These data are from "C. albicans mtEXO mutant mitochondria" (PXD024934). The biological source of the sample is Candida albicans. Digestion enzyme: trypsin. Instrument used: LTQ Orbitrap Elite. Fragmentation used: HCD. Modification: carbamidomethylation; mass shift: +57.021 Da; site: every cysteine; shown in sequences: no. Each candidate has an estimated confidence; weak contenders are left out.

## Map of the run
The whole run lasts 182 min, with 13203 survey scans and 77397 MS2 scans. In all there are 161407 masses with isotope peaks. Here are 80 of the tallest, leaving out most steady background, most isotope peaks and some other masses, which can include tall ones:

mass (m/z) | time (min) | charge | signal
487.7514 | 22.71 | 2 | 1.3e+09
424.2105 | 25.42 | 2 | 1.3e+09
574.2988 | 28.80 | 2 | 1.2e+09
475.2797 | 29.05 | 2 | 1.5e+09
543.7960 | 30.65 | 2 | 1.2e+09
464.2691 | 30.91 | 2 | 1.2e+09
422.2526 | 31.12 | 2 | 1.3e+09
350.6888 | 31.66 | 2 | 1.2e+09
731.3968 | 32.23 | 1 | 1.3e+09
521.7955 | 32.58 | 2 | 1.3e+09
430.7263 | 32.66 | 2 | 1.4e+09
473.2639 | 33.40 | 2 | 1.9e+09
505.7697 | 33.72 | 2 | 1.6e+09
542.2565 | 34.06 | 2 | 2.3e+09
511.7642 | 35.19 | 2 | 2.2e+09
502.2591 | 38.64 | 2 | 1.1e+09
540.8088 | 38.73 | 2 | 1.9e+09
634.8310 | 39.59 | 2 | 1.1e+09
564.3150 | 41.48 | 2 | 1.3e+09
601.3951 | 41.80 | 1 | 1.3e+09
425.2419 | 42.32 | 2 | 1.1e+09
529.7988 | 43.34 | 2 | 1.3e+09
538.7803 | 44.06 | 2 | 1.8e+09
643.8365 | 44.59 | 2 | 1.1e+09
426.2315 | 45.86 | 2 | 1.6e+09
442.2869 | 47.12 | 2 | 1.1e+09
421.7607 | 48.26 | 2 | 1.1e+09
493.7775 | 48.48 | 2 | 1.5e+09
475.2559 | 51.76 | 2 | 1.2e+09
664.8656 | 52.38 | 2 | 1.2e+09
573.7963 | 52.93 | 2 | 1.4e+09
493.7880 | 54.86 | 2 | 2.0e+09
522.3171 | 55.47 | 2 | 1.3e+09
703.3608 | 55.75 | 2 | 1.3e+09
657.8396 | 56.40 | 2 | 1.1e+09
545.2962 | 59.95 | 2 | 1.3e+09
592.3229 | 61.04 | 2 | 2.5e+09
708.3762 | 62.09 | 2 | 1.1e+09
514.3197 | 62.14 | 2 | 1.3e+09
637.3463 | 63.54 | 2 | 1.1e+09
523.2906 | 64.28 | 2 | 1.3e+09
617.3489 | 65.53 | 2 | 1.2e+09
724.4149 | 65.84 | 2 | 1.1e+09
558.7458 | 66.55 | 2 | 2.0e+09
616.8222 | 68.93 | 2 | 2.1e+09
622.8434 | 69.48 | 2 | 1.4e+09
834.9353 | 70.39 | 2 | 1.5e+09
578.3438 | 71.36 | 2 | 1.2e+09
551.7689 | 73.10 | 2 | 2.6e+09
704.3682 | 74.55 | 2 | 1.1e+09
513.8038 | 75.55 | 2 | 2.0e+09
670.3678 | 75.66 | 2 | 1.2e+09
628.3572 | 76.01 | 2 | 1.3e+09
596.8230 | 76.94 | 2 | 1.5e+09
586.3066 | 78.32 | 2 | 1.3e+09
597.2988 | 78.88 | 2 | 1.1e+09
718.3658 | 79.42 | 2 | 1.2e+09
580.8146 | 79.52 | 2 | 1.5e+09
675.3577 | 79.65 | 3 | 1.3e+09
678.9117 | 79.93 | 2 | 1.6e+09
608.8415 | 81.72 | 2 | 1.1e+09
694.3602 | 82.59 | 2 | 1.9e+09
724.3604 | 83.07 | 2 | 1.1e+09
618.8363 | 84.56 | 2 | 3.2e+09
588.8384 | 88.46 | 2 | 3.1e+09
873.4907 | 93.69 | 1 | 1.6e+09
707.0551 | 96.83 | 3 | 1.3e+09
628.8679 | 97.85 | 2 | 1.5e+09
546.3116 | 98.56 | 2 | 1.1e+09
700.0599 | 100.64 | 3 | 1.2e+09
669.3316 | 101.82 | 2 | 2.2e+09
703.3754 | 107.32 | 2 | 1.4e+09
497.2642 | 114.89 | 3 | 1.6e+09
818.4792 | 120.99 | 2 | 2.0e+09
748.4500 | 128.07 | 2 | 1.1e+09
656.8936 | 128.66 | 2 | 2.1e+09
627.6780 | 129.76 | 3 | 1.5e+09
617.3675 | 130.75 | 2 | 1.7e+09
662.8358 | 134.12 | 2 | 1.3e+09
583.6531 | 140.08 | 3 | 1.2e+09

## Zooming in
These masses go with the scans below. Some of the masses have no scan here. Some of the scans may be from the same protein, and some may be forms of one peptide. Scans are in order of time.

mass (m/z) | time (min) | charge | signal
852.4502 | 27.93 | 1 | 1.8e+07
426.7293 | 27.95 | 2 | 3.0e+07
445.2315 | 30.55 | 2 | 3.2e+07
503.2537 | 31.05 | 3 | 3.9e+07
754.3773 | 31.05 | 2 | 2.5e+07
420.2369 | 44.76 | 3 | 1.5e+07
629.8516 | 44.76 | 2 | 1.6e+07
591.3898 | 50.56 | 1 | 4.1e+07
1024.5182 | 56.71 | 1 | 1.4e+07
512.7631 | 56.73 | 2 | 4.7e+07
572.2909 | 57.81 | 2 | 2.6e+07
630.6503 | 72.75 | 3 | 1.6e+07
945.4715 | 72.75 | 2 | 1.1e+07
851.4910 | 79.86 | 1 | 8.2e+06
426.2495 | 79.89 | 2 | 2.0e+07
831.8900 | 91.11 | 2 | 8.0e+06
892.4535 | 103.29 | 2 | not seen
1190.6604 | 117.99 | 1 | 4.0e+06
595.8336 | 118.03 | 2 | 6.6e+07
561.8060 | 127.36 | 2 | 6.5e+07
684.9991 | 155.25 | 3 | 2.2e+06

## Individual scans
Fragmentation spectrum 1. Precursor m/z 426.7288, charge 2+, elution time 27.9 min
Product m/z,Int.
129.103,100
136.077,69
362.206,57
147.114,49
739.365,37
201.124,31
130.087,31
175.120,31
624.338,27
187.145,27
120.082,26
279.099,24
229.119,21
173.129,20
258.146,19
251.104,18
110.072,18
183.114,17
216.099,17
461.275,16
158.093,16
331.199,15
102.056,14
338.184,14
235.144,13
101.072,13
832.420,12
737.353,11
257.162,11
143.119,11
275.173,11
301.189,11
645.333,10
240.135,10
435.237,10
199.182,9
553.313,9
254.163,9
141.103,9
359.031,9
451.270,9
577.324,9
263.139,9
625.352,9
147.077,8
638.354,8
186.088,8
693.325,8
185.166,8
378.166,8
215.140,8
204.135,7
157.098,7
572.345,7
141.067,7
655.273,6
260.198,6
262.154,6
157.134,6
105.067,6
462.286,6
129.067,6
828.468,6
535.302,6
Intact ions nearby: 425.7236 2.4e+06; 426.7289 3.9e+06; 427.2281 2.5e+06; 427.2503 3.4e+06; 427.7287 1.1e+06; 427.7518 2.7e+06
Top candidate: IDYVSQK
Certainty: high, 99%
Protein: Mitochondrial escape protein 2 (PRP13, Q5A061)
Identified fragments: 101.072 is imm Q | 129.103 is y1-18 | 130.087 is y1-17 | 136.077 is imm Y | 147.114 is y1 | 201.124 is a2 | 229.119 is b2 | 257.162 is y2-18 | 258.146 is y2-17 | 275.173 is y2 | 362.206 is y3 | 378.166 is int. DYV | 461.275 is y4 | 624.338 is y5 | 739.365 is y6

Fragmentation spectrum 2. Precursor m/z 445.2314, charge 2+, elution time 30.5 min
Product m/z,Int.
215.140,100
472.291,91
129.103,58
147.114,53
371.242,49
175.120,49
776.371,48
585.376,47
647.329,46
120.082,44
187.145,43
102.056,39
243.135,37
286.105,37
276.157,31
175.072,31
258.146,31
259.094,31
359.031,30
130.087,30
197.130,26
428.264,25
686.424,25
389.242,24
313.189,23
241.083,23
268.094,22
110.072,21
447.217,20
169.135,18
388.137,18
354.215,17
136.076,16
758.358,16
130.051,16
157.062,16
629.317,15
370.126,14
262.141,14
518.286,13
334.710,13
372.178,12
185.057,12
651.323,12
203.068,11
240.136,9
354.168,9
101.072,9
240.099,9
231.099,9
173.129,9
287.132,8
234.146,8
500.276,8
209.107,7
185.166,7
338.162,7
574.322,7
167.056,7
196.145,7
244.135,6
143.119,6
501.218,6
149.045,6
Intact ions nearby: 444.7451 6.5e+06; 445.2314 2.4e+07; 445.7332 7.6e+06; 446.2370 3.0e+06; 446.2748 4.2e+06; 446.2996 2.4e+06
Top candidate: LEEELEK
Certainty: high, 99%
Protein: Mitochondrial escape protein 2 (PRP13, Q5A061)
Identified fragments: 102.056 is imm E | 129.103 is y1-18 | 130.087 is y1-17 | 147.114 is y1 | 215.140 is a2 | 243.135 is b2 | 258.146 is y2-18 | 276.157 is y2 | 354.168 is b3-18 | 370.126 is int. EEE-18 | 372.178 is b3 | 388.137 is int. EEE | 389.242 is y3 | 500.276 is y4-18 | 501.218 is b4 | 518.286 is y4 | 629.317 is y5-18 | 647.329 is y5 | 758.358 is y6-18 | 776.371 is y6

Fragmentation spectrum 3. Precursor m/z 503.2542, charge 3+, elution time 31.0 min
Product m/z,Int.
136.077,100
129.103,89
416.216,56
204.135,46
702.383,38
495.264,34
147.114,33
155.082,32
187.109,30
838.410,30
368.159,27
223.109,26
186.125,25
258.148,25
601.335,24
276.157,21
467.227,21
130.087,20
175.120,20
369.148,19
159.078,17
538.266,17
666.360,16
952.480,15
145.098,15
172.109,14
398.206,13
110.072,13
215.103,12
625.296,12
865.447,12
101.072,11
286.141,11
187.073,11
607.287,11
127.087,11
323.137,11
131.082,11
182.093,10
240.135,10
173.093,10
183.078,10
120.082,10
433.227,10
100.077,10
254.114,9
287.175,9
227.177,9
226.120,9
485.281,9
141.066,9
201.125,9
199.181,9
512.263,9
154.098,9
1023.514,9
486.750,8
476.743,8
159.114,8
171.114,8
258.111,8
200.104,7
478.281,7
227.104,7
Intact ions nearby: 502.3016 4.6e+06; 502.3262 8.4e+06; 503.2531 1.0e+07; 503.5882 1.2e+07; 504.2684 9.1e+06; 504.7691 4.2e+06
Top candidate: QAADVASYTGKPDGK
Certainty: high, 99%
Protein: Mitochondrial escape protein 2 (PRP13, Q5A061)
Identified fragments: 101.072 is a1 | 129.103 is y1-18 | 130.087 is y1-17 | 131.082 is int. AS-28 | 136.077 is imm Y | 141.066 is int. AS-18 | 147.114 is y1 | 159.078 is int. AS | 171.114 is int. VA | 172.109 is a2 | 182.093 is b2-18 | 183.078 is b2-17 | 186.125 is y2-18 | 187.073 is int. AD | 187.109 is y2-17 | 200.104 is b2 | 204.135 is y2 | 215.103 is int. DV | 240.135 is int. VAS-18 | 254.114 is b3-17 | 258.111 is int. AAD | 258.148 is int. VAS | 286.141 is int. ADV | 287.175 is int. TGK | 368.159 is b4-18 | 398.206 is y4-18 | 416.216 is y4 | 433.227 is y8^2+ | 467.227 is b5-18 | 476.743 is y9^2+ | 512.263 is y10^2+ | 538.266 is b6-18 | 601.335 is y6 | 625.296 is b7-18 | 702.383 is y7 | 865.447 is y8 | 952.480 is y9 | 1023.514 is y10

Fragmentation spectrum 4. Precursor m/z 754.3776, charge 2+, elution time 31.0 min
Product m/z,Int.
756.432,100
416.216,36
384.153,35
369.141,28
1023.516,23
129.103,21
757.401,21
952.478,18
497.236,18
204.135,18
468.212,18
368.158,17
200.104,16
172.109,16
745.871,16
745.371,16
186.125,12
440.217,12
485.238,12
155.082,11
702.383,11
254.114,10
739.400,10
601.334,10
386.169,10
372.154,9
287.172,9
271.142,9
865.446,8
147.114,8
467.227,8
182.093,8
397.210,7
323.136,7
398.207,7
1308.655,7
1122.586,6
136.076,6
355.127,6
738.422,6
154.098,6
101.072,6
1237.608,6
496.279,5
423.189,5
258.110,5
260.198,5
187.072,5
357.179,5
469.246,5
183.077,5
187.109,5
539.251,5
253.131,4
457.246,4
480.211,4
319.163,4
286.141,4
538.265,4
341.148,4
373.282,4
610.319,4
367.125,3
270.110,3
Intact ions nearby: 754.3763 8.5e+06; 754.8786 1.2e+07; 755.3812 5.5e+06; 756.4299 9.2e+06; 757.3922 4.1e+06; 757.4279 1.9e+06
Same neutral mass as scan 3, in a different charge state and at about the same time. Shared peaks include that scan's y1, y2, y4, y6, y7, y8, y9 and y10.
Top candidate: QAADVASYTGKPDGK
Certainty: high, 99%
Protein: Mitochondrial escape protein 2 (PRP13, Q5A061)
Identified fragments: 101.072 is a1 | 129.103 is y1-18 | 136.076 is imm Y | 147.114 is y1 | 172.109 is a2 | 182.093 is b2-18 | 183.077 is b2-17 | 186.125 is y2-18 | 187.072 is int. AD | 187.109 is y2-17 | 200.104 is b2 | 204.135 is y2 | 253.131 is b3-18 | 254.114 is b3-17 | 258.110 is int. AAD | 270.110 is int. PDG | 271.142 is b3 | 286.141 is int. ADV | 287.172 is int. TGK | 319.163 is y3 | 357.179 is int. AADV | 368.158 is b4-18 | 369.141 is b4-17 | 386.169 is b4 | 398.207 is y4-18 | 416.216 is y4 | 423.189 is int. ASYT | 457.246 is a5 | 467.227 is b5-18 | 468.212 is b5-17 | 485.238 is b5 | 538.265 is b6-18 | 539.251 is b6-17 | 601.334 is y6 | 702.383 is y7 | 745.371 is precursor-18^2+ | 745.871 is precursor-17^2+ | 865.446 is y8 | 952.478 is y9 | 1023.516 is y10 | 1122.586 is y11 | 1237.608 is y12 | 1308.655 is y13

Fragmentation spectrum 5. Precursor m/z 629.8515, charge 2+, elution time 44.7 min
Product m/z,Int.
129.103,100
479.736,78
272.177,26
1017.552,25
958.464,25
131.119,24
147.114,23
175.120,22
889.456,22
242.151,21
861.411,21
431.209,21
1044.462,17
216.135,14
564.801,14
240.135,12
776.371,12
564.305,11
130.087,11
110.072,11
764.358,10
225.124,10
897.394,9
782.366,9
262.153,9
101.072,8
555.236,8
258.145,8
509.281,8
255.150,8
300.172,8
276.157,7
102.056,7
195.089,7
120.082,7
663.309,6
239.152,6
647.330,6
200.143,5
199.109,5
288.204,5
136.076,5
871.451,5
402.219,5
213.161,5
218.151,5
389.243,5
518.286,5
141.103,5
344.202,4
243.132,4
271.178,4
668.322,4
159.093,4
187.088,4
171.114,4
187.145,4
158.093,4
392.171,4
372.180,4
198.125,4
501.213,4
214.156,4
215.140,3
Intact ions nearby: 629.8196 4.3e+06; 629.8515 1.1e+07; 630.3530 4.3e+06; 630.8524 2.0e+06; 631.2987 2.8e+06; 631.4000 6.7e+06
Compared with scan 2, the neutral mass is about 369.24 Da heavier. Shared peaks include scan 2's y1, y2, y3, y4, y5 and y6.
Top candidate: IQKLEEELEK
Certainty: high, 99%
Protein: Mitochondrial escape protein 2 (PRP13, Q5A061)
Identified fragments: 101.072 is imm Q | 102.056 is imm E | 129.103 is y1-18 | 130.087 is y1-17 | 147.114 is y1 | 214.156 is a2 | 225.124 is b2-17 | 242.151 is b2 | 258.145 is y2-18 | 276.157 is y2 | 372.180 is int. LEE | 389.243 is y3 | 509.281 is y8^2+ | 518.286 is y4 | 564.305 is y9-18^2+ | 564.801 is y9-17^2+ | 647.330 is y5 | 776.371 is y6 | 871.451 is y7-18 | 889.456 is y7 | 1017.552 is y8

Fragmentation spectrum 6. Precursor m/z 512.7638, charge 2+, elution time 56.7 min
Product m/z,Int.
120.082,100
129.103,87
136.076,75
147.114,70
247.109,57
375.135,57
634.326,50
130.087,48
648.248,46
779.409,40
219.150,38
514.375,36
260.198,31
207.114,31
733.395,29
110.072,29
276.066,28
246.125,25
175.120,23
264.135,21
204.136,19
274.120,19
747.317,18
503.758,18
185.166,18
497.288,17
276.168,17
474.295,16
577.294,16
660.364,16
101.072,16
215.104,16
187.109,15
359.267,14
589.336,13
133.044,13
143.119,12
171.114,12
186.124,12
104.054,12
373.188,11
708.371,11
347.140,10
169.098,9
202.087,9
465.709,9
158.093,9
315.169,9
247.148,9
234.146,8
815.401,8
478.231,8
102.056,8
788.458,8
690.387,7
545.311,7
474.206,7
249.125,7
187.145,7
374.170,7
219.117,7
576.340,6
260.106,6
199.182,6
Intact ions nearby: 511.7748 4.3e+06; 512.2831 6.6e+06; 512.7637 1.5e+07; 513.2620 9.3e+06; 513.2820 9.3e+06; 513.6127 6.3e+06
Top candidate: QYVCDVLK
Certainty: high, 99%
Protein: Mitochondrial escape protein 2 (PRP13, Q5A061)
Identified fragments: 101.072 is a1 | 129.103 is y1-18 | 130.087 is y1-17 | 133.044 is imm C(cam) | 136.076 is imm Y | 147.114 is y1 | 260.198 is y2 | 264.135 is a2 | 274.120 is b2-18 | 359.267 is y3 | 373.188 is b3-18 | 374.170 is b3-17 | 375.135 is int. VCD | 474.206 is int. VCDV | 474.295 is y4 | 503.758 is precursor-18^2+ | 634.326 is y5 | 648.248 is b5-18 | 733.395 is y6 | 747.317 is b6-18
Apparently also in the isolation window: SFKDVLEGK [z=2] - 204.136 is y2 | 478.231 is b4 | 660.364 is y6 | 690.387 is b6 | 788.458 is y7

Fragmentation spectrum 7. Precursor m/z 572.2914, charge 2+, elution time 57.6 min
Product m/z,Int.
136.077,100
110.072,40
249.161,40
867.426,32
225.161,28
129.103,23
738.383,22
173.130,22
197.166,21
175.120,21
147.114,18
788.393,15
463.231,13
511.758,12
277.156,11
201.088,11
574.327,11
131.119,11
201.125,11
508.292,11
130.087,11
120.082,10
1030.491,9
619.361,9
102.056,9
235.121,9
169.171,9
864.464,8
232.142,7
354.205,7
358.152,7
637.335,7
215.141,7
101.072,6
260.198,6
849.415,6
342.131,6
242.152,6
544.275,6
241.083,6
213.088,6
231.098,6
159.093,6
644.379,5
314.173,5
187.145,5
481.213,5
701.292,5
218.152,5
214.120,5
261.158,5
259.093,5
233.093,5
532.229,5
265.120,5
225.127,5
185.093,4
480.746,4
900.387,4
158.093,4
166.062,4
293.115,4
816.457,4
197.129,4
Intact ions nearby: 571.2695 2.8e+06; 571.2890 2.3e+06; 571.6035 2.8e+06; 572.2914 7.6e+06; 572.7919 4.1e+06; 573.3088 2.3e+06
Top candidate: LYETEYIGR
Certainty: high, 99%
Protein: Mitochondrial escape protein 2 (PRP13, Q5A061)
Identified fragments: 102.056 is imm E | 136.077 is imm Y | 158.093 is y1-17 | 175.120 is y1 | 232.142 is y2 | 249.161 is a2 | 277.156 is b2 | 508.292 is y4 | 637.335 is y5 | 738.383 is y6 | 849.415 is y7-18 | 867.426 is y7 | 1030.491 is y8

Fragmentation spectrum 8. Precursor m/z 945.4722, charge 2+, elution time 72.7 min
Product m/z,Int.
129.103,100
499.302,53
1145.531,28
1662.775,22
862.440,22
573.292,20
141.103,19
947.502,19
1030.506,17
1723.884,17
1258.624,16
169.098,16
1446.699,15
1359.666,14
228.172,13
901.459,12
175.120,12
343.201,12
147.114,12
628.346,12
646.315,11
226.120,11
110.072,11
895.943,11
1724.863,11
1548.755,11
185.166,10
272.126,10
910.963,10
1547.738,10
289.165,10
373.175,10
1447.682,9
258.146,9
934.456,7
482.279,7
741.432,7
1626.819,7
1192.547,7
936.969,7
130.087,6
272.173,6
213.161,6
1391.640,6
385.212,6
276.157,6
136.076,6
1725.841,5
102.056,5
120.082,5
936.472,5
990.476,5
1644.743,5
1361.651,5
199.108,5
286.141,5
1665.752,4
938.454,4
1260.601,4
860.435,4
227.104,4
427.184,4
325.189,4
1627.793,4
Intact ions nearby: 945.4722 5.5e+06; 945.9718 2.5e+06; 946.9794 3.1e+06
Top candidate: VKDTSTLDECLEPLGGR
Certainty: high, 99%
Protein: Mitochondrial escape protein 2 (PRP13, Q5A061)
Identified fragments: 102.056 is imm E | 175.120 is y1 | 199.108 is int. EP-28 | 227.104 is int. EP | 228.172 is b2 | 289.165 is y3 | 325.189 is b3-18 | 343.201 is b3 | 482.279 is y5-17 | 499.302 is y5 | 628.346 is y6 | 741.432 is y7 | 860.435 is b8 | 895.943 is y16^2+ | 901.459 is y8 | 936.472 is precursor-18^2+ | 936.969 is precursor-17^2+ | 1030.506 is y9 | 1145.531 is y10 | 1258.624 is y11 | 1359.666 is y12 | 1391.640 is b12 | 1446.699 is y13 | 1547.738 is y14 | 1662.775 is y15

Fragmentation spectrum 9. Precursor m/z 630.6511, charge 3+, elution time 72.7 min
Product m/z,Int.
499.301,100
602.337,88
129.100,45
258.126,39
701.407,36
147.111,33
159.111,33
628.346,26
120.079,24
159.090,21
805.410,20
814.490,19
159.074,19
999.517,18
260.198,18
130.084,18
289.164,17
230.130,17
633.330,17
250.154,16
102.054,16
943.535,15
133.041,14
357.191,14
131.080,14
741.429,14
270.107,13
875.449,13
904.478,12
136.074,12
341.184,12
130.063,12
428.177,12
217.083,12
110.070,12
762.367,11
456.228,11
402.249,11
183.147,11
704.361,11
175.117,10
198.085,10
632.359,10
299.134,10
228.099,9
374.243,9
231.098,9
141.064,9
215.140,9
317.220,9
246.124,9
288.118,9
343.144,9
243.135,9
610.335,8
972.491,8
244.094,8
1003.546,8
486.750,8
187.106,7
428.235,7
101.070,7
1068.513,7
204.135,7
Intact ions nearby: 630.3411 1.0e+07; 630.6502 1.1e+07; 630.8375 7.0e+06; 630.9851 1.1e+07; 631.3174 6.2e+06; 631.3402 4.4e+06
The same neutral mass as scan 8, at another charge and at about the same time. Recurring here: scan 8's y3, y5, y6 and y7.
Top candidate: VKDTSTLDECLEPLGGR
Certainty: fairly high, 90%
Protein: Mitochondrial escape protein 2 (PRP13, Q5A061)
Identified fragments: 250.154 is y5^2+ | 289.164 is y3 | 402.249 is y4 | 499.301 is y5 | 610.335 is y6-18 | 628.346 is y6 | 741.429 is y7

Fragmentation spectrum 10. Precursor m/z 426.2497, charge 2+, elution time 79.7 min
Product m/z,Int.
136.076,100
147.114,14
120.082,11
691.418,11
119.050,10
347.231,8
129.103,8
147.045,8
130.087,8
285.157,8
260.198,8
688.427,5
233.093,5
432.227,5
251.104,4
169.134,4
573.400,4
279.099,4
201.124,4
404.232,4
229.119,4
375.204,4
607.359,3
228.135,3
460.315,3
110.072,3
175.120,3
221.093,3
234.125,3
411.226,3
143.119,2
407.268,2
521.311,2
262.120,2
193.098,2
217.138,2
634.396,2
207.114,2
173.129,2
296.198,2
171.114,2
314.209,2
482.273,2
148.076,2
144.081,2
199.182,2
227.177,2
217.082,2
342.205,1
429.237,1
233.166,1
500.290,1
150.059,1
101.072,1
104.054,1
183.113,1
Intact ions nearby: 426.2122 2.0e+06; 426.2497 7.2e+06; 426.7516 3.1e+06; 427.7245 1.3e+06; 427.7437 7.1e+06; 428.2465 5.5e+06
Top candidate: YDLISLK
Certainty: high, 99%
Protein: Mitochondrial escape protein 2 (PRP13, Q5A061)
Identified fragments: 129.103 is y1-18 | 130.087 is y1-17 | 136.076 is imm Y | 147.114 is y1 | 173.129 is int. IS-28 | 183.113 is int. IS-18 | 199.182 is int. LI-28 | 201.124 is int. IS | 227.177 is int. LI | 229.119 is int. DL | 251.104 is a2 | 260.198 is y2 | 279.099 is b2 | 296.198 is int. LIS-18 | 314.209 is int. LIS | 342.205 is int. DLI | 347.231 is y3 | 429.237 is int. DLIS | 460.315 is y4 | 573.400 is y5 | 688.427 is y6

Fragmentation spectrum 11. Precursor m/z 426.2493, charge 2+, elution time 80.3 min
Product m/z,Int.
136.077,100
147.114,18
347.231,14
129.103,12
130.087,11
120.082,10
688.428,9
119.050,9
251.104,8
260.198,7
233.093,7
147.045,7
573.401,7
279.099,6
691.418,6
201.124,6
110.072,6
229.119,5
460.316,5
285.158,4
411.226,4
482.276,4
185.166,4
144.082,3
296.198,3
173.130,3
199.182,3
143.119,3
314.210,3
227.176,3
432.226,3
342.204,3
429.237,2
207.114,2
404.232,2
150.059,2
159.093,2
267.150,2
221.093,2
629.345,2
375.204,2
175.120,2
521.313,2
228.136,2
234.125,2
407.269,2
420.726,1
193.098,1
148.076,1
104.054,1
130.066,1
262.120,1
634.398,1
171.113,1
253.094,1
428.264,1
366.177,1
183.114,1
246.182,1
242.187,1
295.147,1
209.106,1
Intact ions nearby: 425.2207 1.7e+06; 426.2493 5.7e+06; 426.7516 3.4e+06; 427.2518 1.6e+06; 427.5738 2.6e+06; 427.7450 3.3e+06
Same precursor as scan 10. The peaks in common include scan 10's b2, y1, y2, y3, y4, y5 and y6.
Top candidate: YDLISLK
Certainty: high, 99%
Protein: Mitochondrial escape protein 2 (PRP13, Q5A061)
Identified fragments: 129.103 is y1-18 | 130.087 is y1-17 | 136.077 is imm Y | 147.114 is y1 | 173.130 is int. IS-28 | 183.114 is int. IS-18 | 199.182 is int. LI-28 | 201.124 is int. IS | 227.176 is int. LI | 229.119 is int. DL | 242.187 is y2-18 | 251.104 is a2 | 260.198 is y2 | 279.099 is b2 | 296.198 is int. LIS-18 | 314.210 is int. LIS | 342.204 is int. DLI | 347.231 is y3 | 429.237 is int. DLIS | 460.316 is y4 | 573.401 is y5 | 688.428 is y6

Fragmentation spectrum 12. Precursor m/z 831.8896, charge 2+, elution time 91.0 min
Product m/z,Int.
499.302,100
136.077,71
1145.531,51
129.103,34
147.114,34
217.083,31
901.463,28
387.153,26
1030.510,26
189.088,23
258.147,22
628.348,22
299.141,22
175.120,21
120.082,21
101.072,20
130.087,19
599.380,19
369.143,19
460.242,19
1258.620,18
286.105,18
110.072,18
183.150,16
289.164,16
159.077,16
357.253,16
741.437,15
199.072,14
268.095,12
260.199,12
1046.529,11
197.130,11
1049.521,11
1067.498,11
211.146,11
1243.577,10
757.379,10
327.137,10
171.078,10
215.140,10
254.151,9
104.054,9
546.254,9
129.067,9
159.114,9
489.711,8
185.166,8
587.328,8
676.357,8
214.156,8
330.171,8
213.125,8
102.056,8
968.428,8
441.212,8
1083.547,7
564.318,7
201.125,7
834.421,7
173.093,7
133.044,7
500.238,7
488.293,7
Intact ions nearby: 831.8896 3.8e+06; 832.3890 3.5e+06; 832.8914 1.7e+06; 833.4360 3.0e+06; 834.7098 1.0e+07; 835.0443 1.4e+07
Compared with scan 8, the neutral mass is about 227.17 Da lighter. Recurring here: that scan's y3, y5, y6, y7, y8, y9, y10 and y11.
Top candidate: DTSTLDECLEPLGGR
Certainty: high, 99%
Protein: Mitochondrial escape protein 2 (PRP13, Q5A061)
Identified fragments: 102.056 is imm E | 133.044 is imm C(cam) | 175.120 is y1 | 189.088 is a2 | 199.072 is b2-18 | 217.083 is b2 | 286.105 is b3-18 | 289.164 is y3 | 330.171 is int. TLD | 387.153 is b4-18 | 499.302 is y5 | 500.238 is b5-18 | 628.348 is y6 | 741.437 is y7 | 901.463 is y8 | 1030.510 is y9 | 1145.531 is y10 | 1258.620 is y11

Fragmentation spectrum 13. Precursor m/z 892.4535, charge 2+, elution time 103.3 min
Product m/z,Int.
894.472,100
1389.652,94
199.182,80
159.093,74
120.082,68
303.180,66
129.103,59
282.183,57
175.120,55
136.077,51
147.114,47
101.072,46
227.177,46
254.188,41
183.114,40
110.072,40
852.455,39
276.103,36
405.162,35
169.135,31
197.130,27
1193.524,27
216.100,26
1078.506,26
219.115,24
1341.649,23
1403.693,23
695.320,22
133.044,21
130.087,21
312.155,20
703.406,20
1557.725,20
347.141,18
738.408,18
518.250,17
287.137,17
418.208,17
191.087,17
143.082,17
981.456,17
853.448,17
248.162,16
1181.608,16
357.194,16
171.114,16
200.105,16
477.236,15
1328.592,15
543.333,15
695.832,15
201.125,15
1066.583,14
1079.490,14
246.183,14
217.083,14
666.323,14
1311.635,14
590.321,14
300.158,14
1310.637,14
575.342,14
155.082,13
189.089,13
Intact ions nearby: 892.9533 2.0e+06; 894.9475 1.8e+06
Top candidate: LLSECDTINYSELVK
Certainty: fairly high, 90%
Protein: Mitochondrial escape protein 2 (PRP13, Q5A061)
Identified fragments: 129.103 is y1-18 | 130.087 is y1-17 | 133.044 is imm C(cam) | 136.077 is imm Y | 147.114 is y1 | 199.182 is a2 | 227.177 is b2 | 246.183 is y2 | 575.342 is y5 | 738.408 is y6 | 852.455 is y7 | 1066.583 is y9 | 1181.608 is y10 | 1341.649 is y11 | 1557.725 is y13

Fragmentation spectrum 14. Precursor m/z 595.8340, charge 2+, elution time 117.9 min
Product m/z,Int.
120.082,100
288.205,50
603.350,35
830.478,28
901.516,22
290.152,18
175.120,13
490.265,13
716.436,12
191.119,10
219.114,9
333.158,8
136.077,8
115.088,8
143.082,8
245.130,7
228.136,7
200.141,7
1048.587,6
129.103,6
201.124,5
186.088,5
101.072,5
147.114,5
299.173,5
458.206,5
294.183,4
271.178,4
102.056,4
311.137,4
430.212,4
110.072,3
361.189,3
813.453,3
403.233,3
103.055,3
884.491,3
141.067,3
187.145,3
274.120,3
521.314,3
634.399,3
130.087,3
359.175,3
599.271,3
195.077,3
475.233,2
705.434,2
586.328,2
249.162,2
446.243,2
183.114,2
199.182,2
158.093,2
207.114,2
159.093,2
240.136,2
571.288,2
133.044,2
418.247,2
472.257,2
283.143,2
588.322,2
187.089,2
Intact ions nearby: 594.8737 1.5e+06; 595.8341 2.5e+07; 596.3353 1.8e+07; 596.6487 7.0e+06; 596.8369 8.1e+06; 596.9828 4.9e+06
Top candidate: AAFANIISDLR
Certainty: high, 99%
Protein: Mitochondrial escape protein 2 (PRP13, Q5A061)
Identified fragments: 115.088 is a2 | 120.082 is imm F | 143.082 is b2 | 158.093 is y1-17 | 175.120 is y1 | 183.114 is int. IS-18 | 186.088 is int. AN | 191.119 is int. AF-28 | 200.141 is int. NI-28 | 201.124 is int. IS | 219.114 is int. AF | 228.136 is int. NI | 271.178 is y2-17 | 288.205 is y2 | 290.152 is b3 | 299.173 is int. ANI | 333.158 is int. FAN | 361.189 is b4 | 403.233 is y3 | 446.243 is int. FANI | 458.206 is b5-17 | 472.257 is y4-18 | 475.233 is b5 | 490.265 is y4 | 571.288 is b6-17 | 586.328 is y5-17 | 588.322 is b6 | 603.350 is y5 | 716.436 is y6 | 813.453 is y7-17 | 830.478 is y7 | 884.491 is y8-17 | 901.516 is y8 | 1048.587 is y9

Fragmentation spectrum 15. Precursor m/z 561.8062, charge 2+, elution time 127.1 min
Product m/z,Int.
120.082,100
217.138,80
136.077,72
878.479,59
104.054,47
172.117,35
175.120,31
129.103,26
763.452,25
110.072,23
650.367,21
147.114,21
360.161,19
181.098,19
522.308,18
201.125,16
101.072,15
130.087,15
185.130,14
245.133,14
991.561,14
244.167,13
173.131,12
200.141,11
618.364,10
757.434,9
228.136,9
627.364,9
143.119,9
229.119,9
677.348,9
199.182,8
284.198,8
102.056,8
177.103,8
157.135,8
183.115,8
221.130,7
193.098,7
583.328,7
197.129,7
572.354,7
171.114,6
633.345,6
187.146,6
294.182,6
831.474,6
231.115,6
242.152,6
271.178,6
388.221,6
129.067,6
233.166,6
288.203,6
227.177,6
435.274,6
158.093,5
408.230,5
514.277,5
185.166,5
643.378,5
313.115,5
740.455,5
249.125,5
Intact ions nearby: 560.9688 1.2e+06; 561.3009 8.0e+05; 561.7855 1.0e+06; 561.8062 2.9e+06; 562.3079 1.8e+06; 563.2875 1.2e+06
Top candidate: MLDLQSFIR
Certainty: high, 99%
Protein: Mitochondrial escape protein 2 (PRP13, Q5A061)
Identified fragments: 101.072 is imm Q | 104.054 is imm M | 120.082 is imm F | 158.093 is y1-17 | 175.120 is y1 | 201.125 is int. LD-28 | 217.138 is a2 | 229.119 is int. LD | 242.152 is int. LQ | 245.133 is b2 | 271.178 is y2-17 | 288.203 is y2 | 360.161 is b3 | 435.274 is y3 | 522.308 is y4 | 633.345 is y5-17 | 650.367 is y5 | 763.452 is y6 | 878.479 is y7 | 991.561 is y8

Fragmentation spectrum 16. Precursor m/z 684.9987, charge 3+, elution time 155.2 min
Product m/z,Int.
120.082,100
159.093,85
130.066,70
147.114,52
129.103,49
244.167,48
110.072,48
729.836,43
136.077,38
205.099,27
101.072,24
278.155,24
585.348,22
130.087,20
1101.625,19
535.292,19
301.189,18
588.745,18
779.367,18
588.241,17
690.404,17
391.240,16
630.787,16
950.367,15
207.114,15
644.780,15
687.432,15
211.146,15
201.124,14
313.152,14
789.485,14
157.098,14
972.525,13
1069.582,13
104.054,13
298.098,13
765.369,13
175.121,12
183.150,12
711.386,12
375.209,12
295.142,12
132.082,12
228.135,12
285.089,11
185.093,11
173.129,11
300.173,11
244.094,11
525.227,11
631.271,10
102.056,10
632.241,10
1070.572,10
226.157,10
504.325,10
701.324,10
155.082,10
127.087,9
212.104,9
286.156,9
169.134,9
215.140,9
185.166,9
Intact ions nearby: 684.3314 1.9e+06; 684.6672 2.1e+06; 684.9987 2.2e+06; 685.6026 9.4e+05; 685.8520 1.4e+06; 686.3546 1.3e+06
Top candidate: FGAGDSNWDPSQVWLIMK isolated at M+2
Certainty: fairly high, 90%
Protein: Mitochondrial escape protein 2 (PRP13, Q5A061)
Identified fragments: 101.072 is imm Q | 104.054 is imm M | 120.082 is imm F | 129.103 is y1-18 | 130.087 is y1-17 | 147.114 is y1 | 159.093 is imm W | 205.099 is b2 | 244.094 is int. AGD | 278.155 is y2 | 295.142 is int. PSQ-18 | 313.152 is int. PSQ | 391.240 is y3 | 504.325 is y4 | 632.241 is b7-17 | 690.404 is y5 | 711.386 is int. PSQVWL | 950.367 is b9 | 1101.625 is y9

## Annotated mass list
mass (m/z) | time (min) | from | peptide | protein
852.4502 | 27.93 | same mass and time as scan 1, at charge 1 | IDYVSQK | PRP13
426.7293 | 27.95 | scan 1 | IDYVSQK | PRP13
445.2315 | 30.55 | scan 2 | LEEELEK | PRP13
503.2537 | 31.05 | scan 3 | QAADVASYTGKPDGK | PRP13
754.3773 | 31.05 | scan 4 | QAADVASYTGKPDGK | PRP13
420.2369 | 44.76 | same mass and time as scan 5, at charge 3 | IQKLEEELEK | PRP13
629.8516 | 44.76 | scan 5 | IQKLEEELEK | PRP13
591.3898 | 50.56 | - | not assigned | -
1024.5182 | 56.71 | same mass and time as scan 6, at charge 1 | QYVCDVLK | PRP13
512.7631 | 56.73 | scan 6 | QYVCDVLK | PRP13
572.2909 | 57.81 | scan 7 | LYETEYIGR | PRP13
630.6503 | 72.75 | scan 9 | VKDTSTLDECLEPLGGR | PRP13
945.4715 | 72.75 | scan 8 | VKDTSTLDECLEPLGGR | PRP13
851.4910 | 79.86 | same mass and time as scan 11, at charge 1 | YDLISLK | PRP13
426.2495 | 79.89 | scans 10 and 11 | YDLISLK | PRP13
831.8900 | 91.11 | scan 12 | DTSTLDECLEPLGGR | PRP13
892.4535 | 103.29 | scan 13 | LLSECDTINYSELVK | PRP13
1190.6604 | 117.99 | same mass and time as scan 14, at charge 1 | AAFANIISDLR | PRP13
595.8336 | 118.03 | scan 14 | AAFANIISDLR | PRP13
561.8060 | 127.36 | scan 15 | MLDLQSFIR | PRP13
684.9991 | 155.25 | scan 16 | FGAGDSNWDPSQVWLIMK isolated at M+2 | PRP13

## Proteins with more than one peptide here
- Scans 1, 2, 3, 4, 5, 6, 7, 8, 9, 10, 11, 12, 13, 14, 15 and 16: 13 peptides of Mitochondrial escape protein 2 (PRP13, Q5A061). These scans cover residues 632-665, 699-731, 751-757, 775-785, 789-797, 806-815, 826-832 and 846-860 of its 867 residues.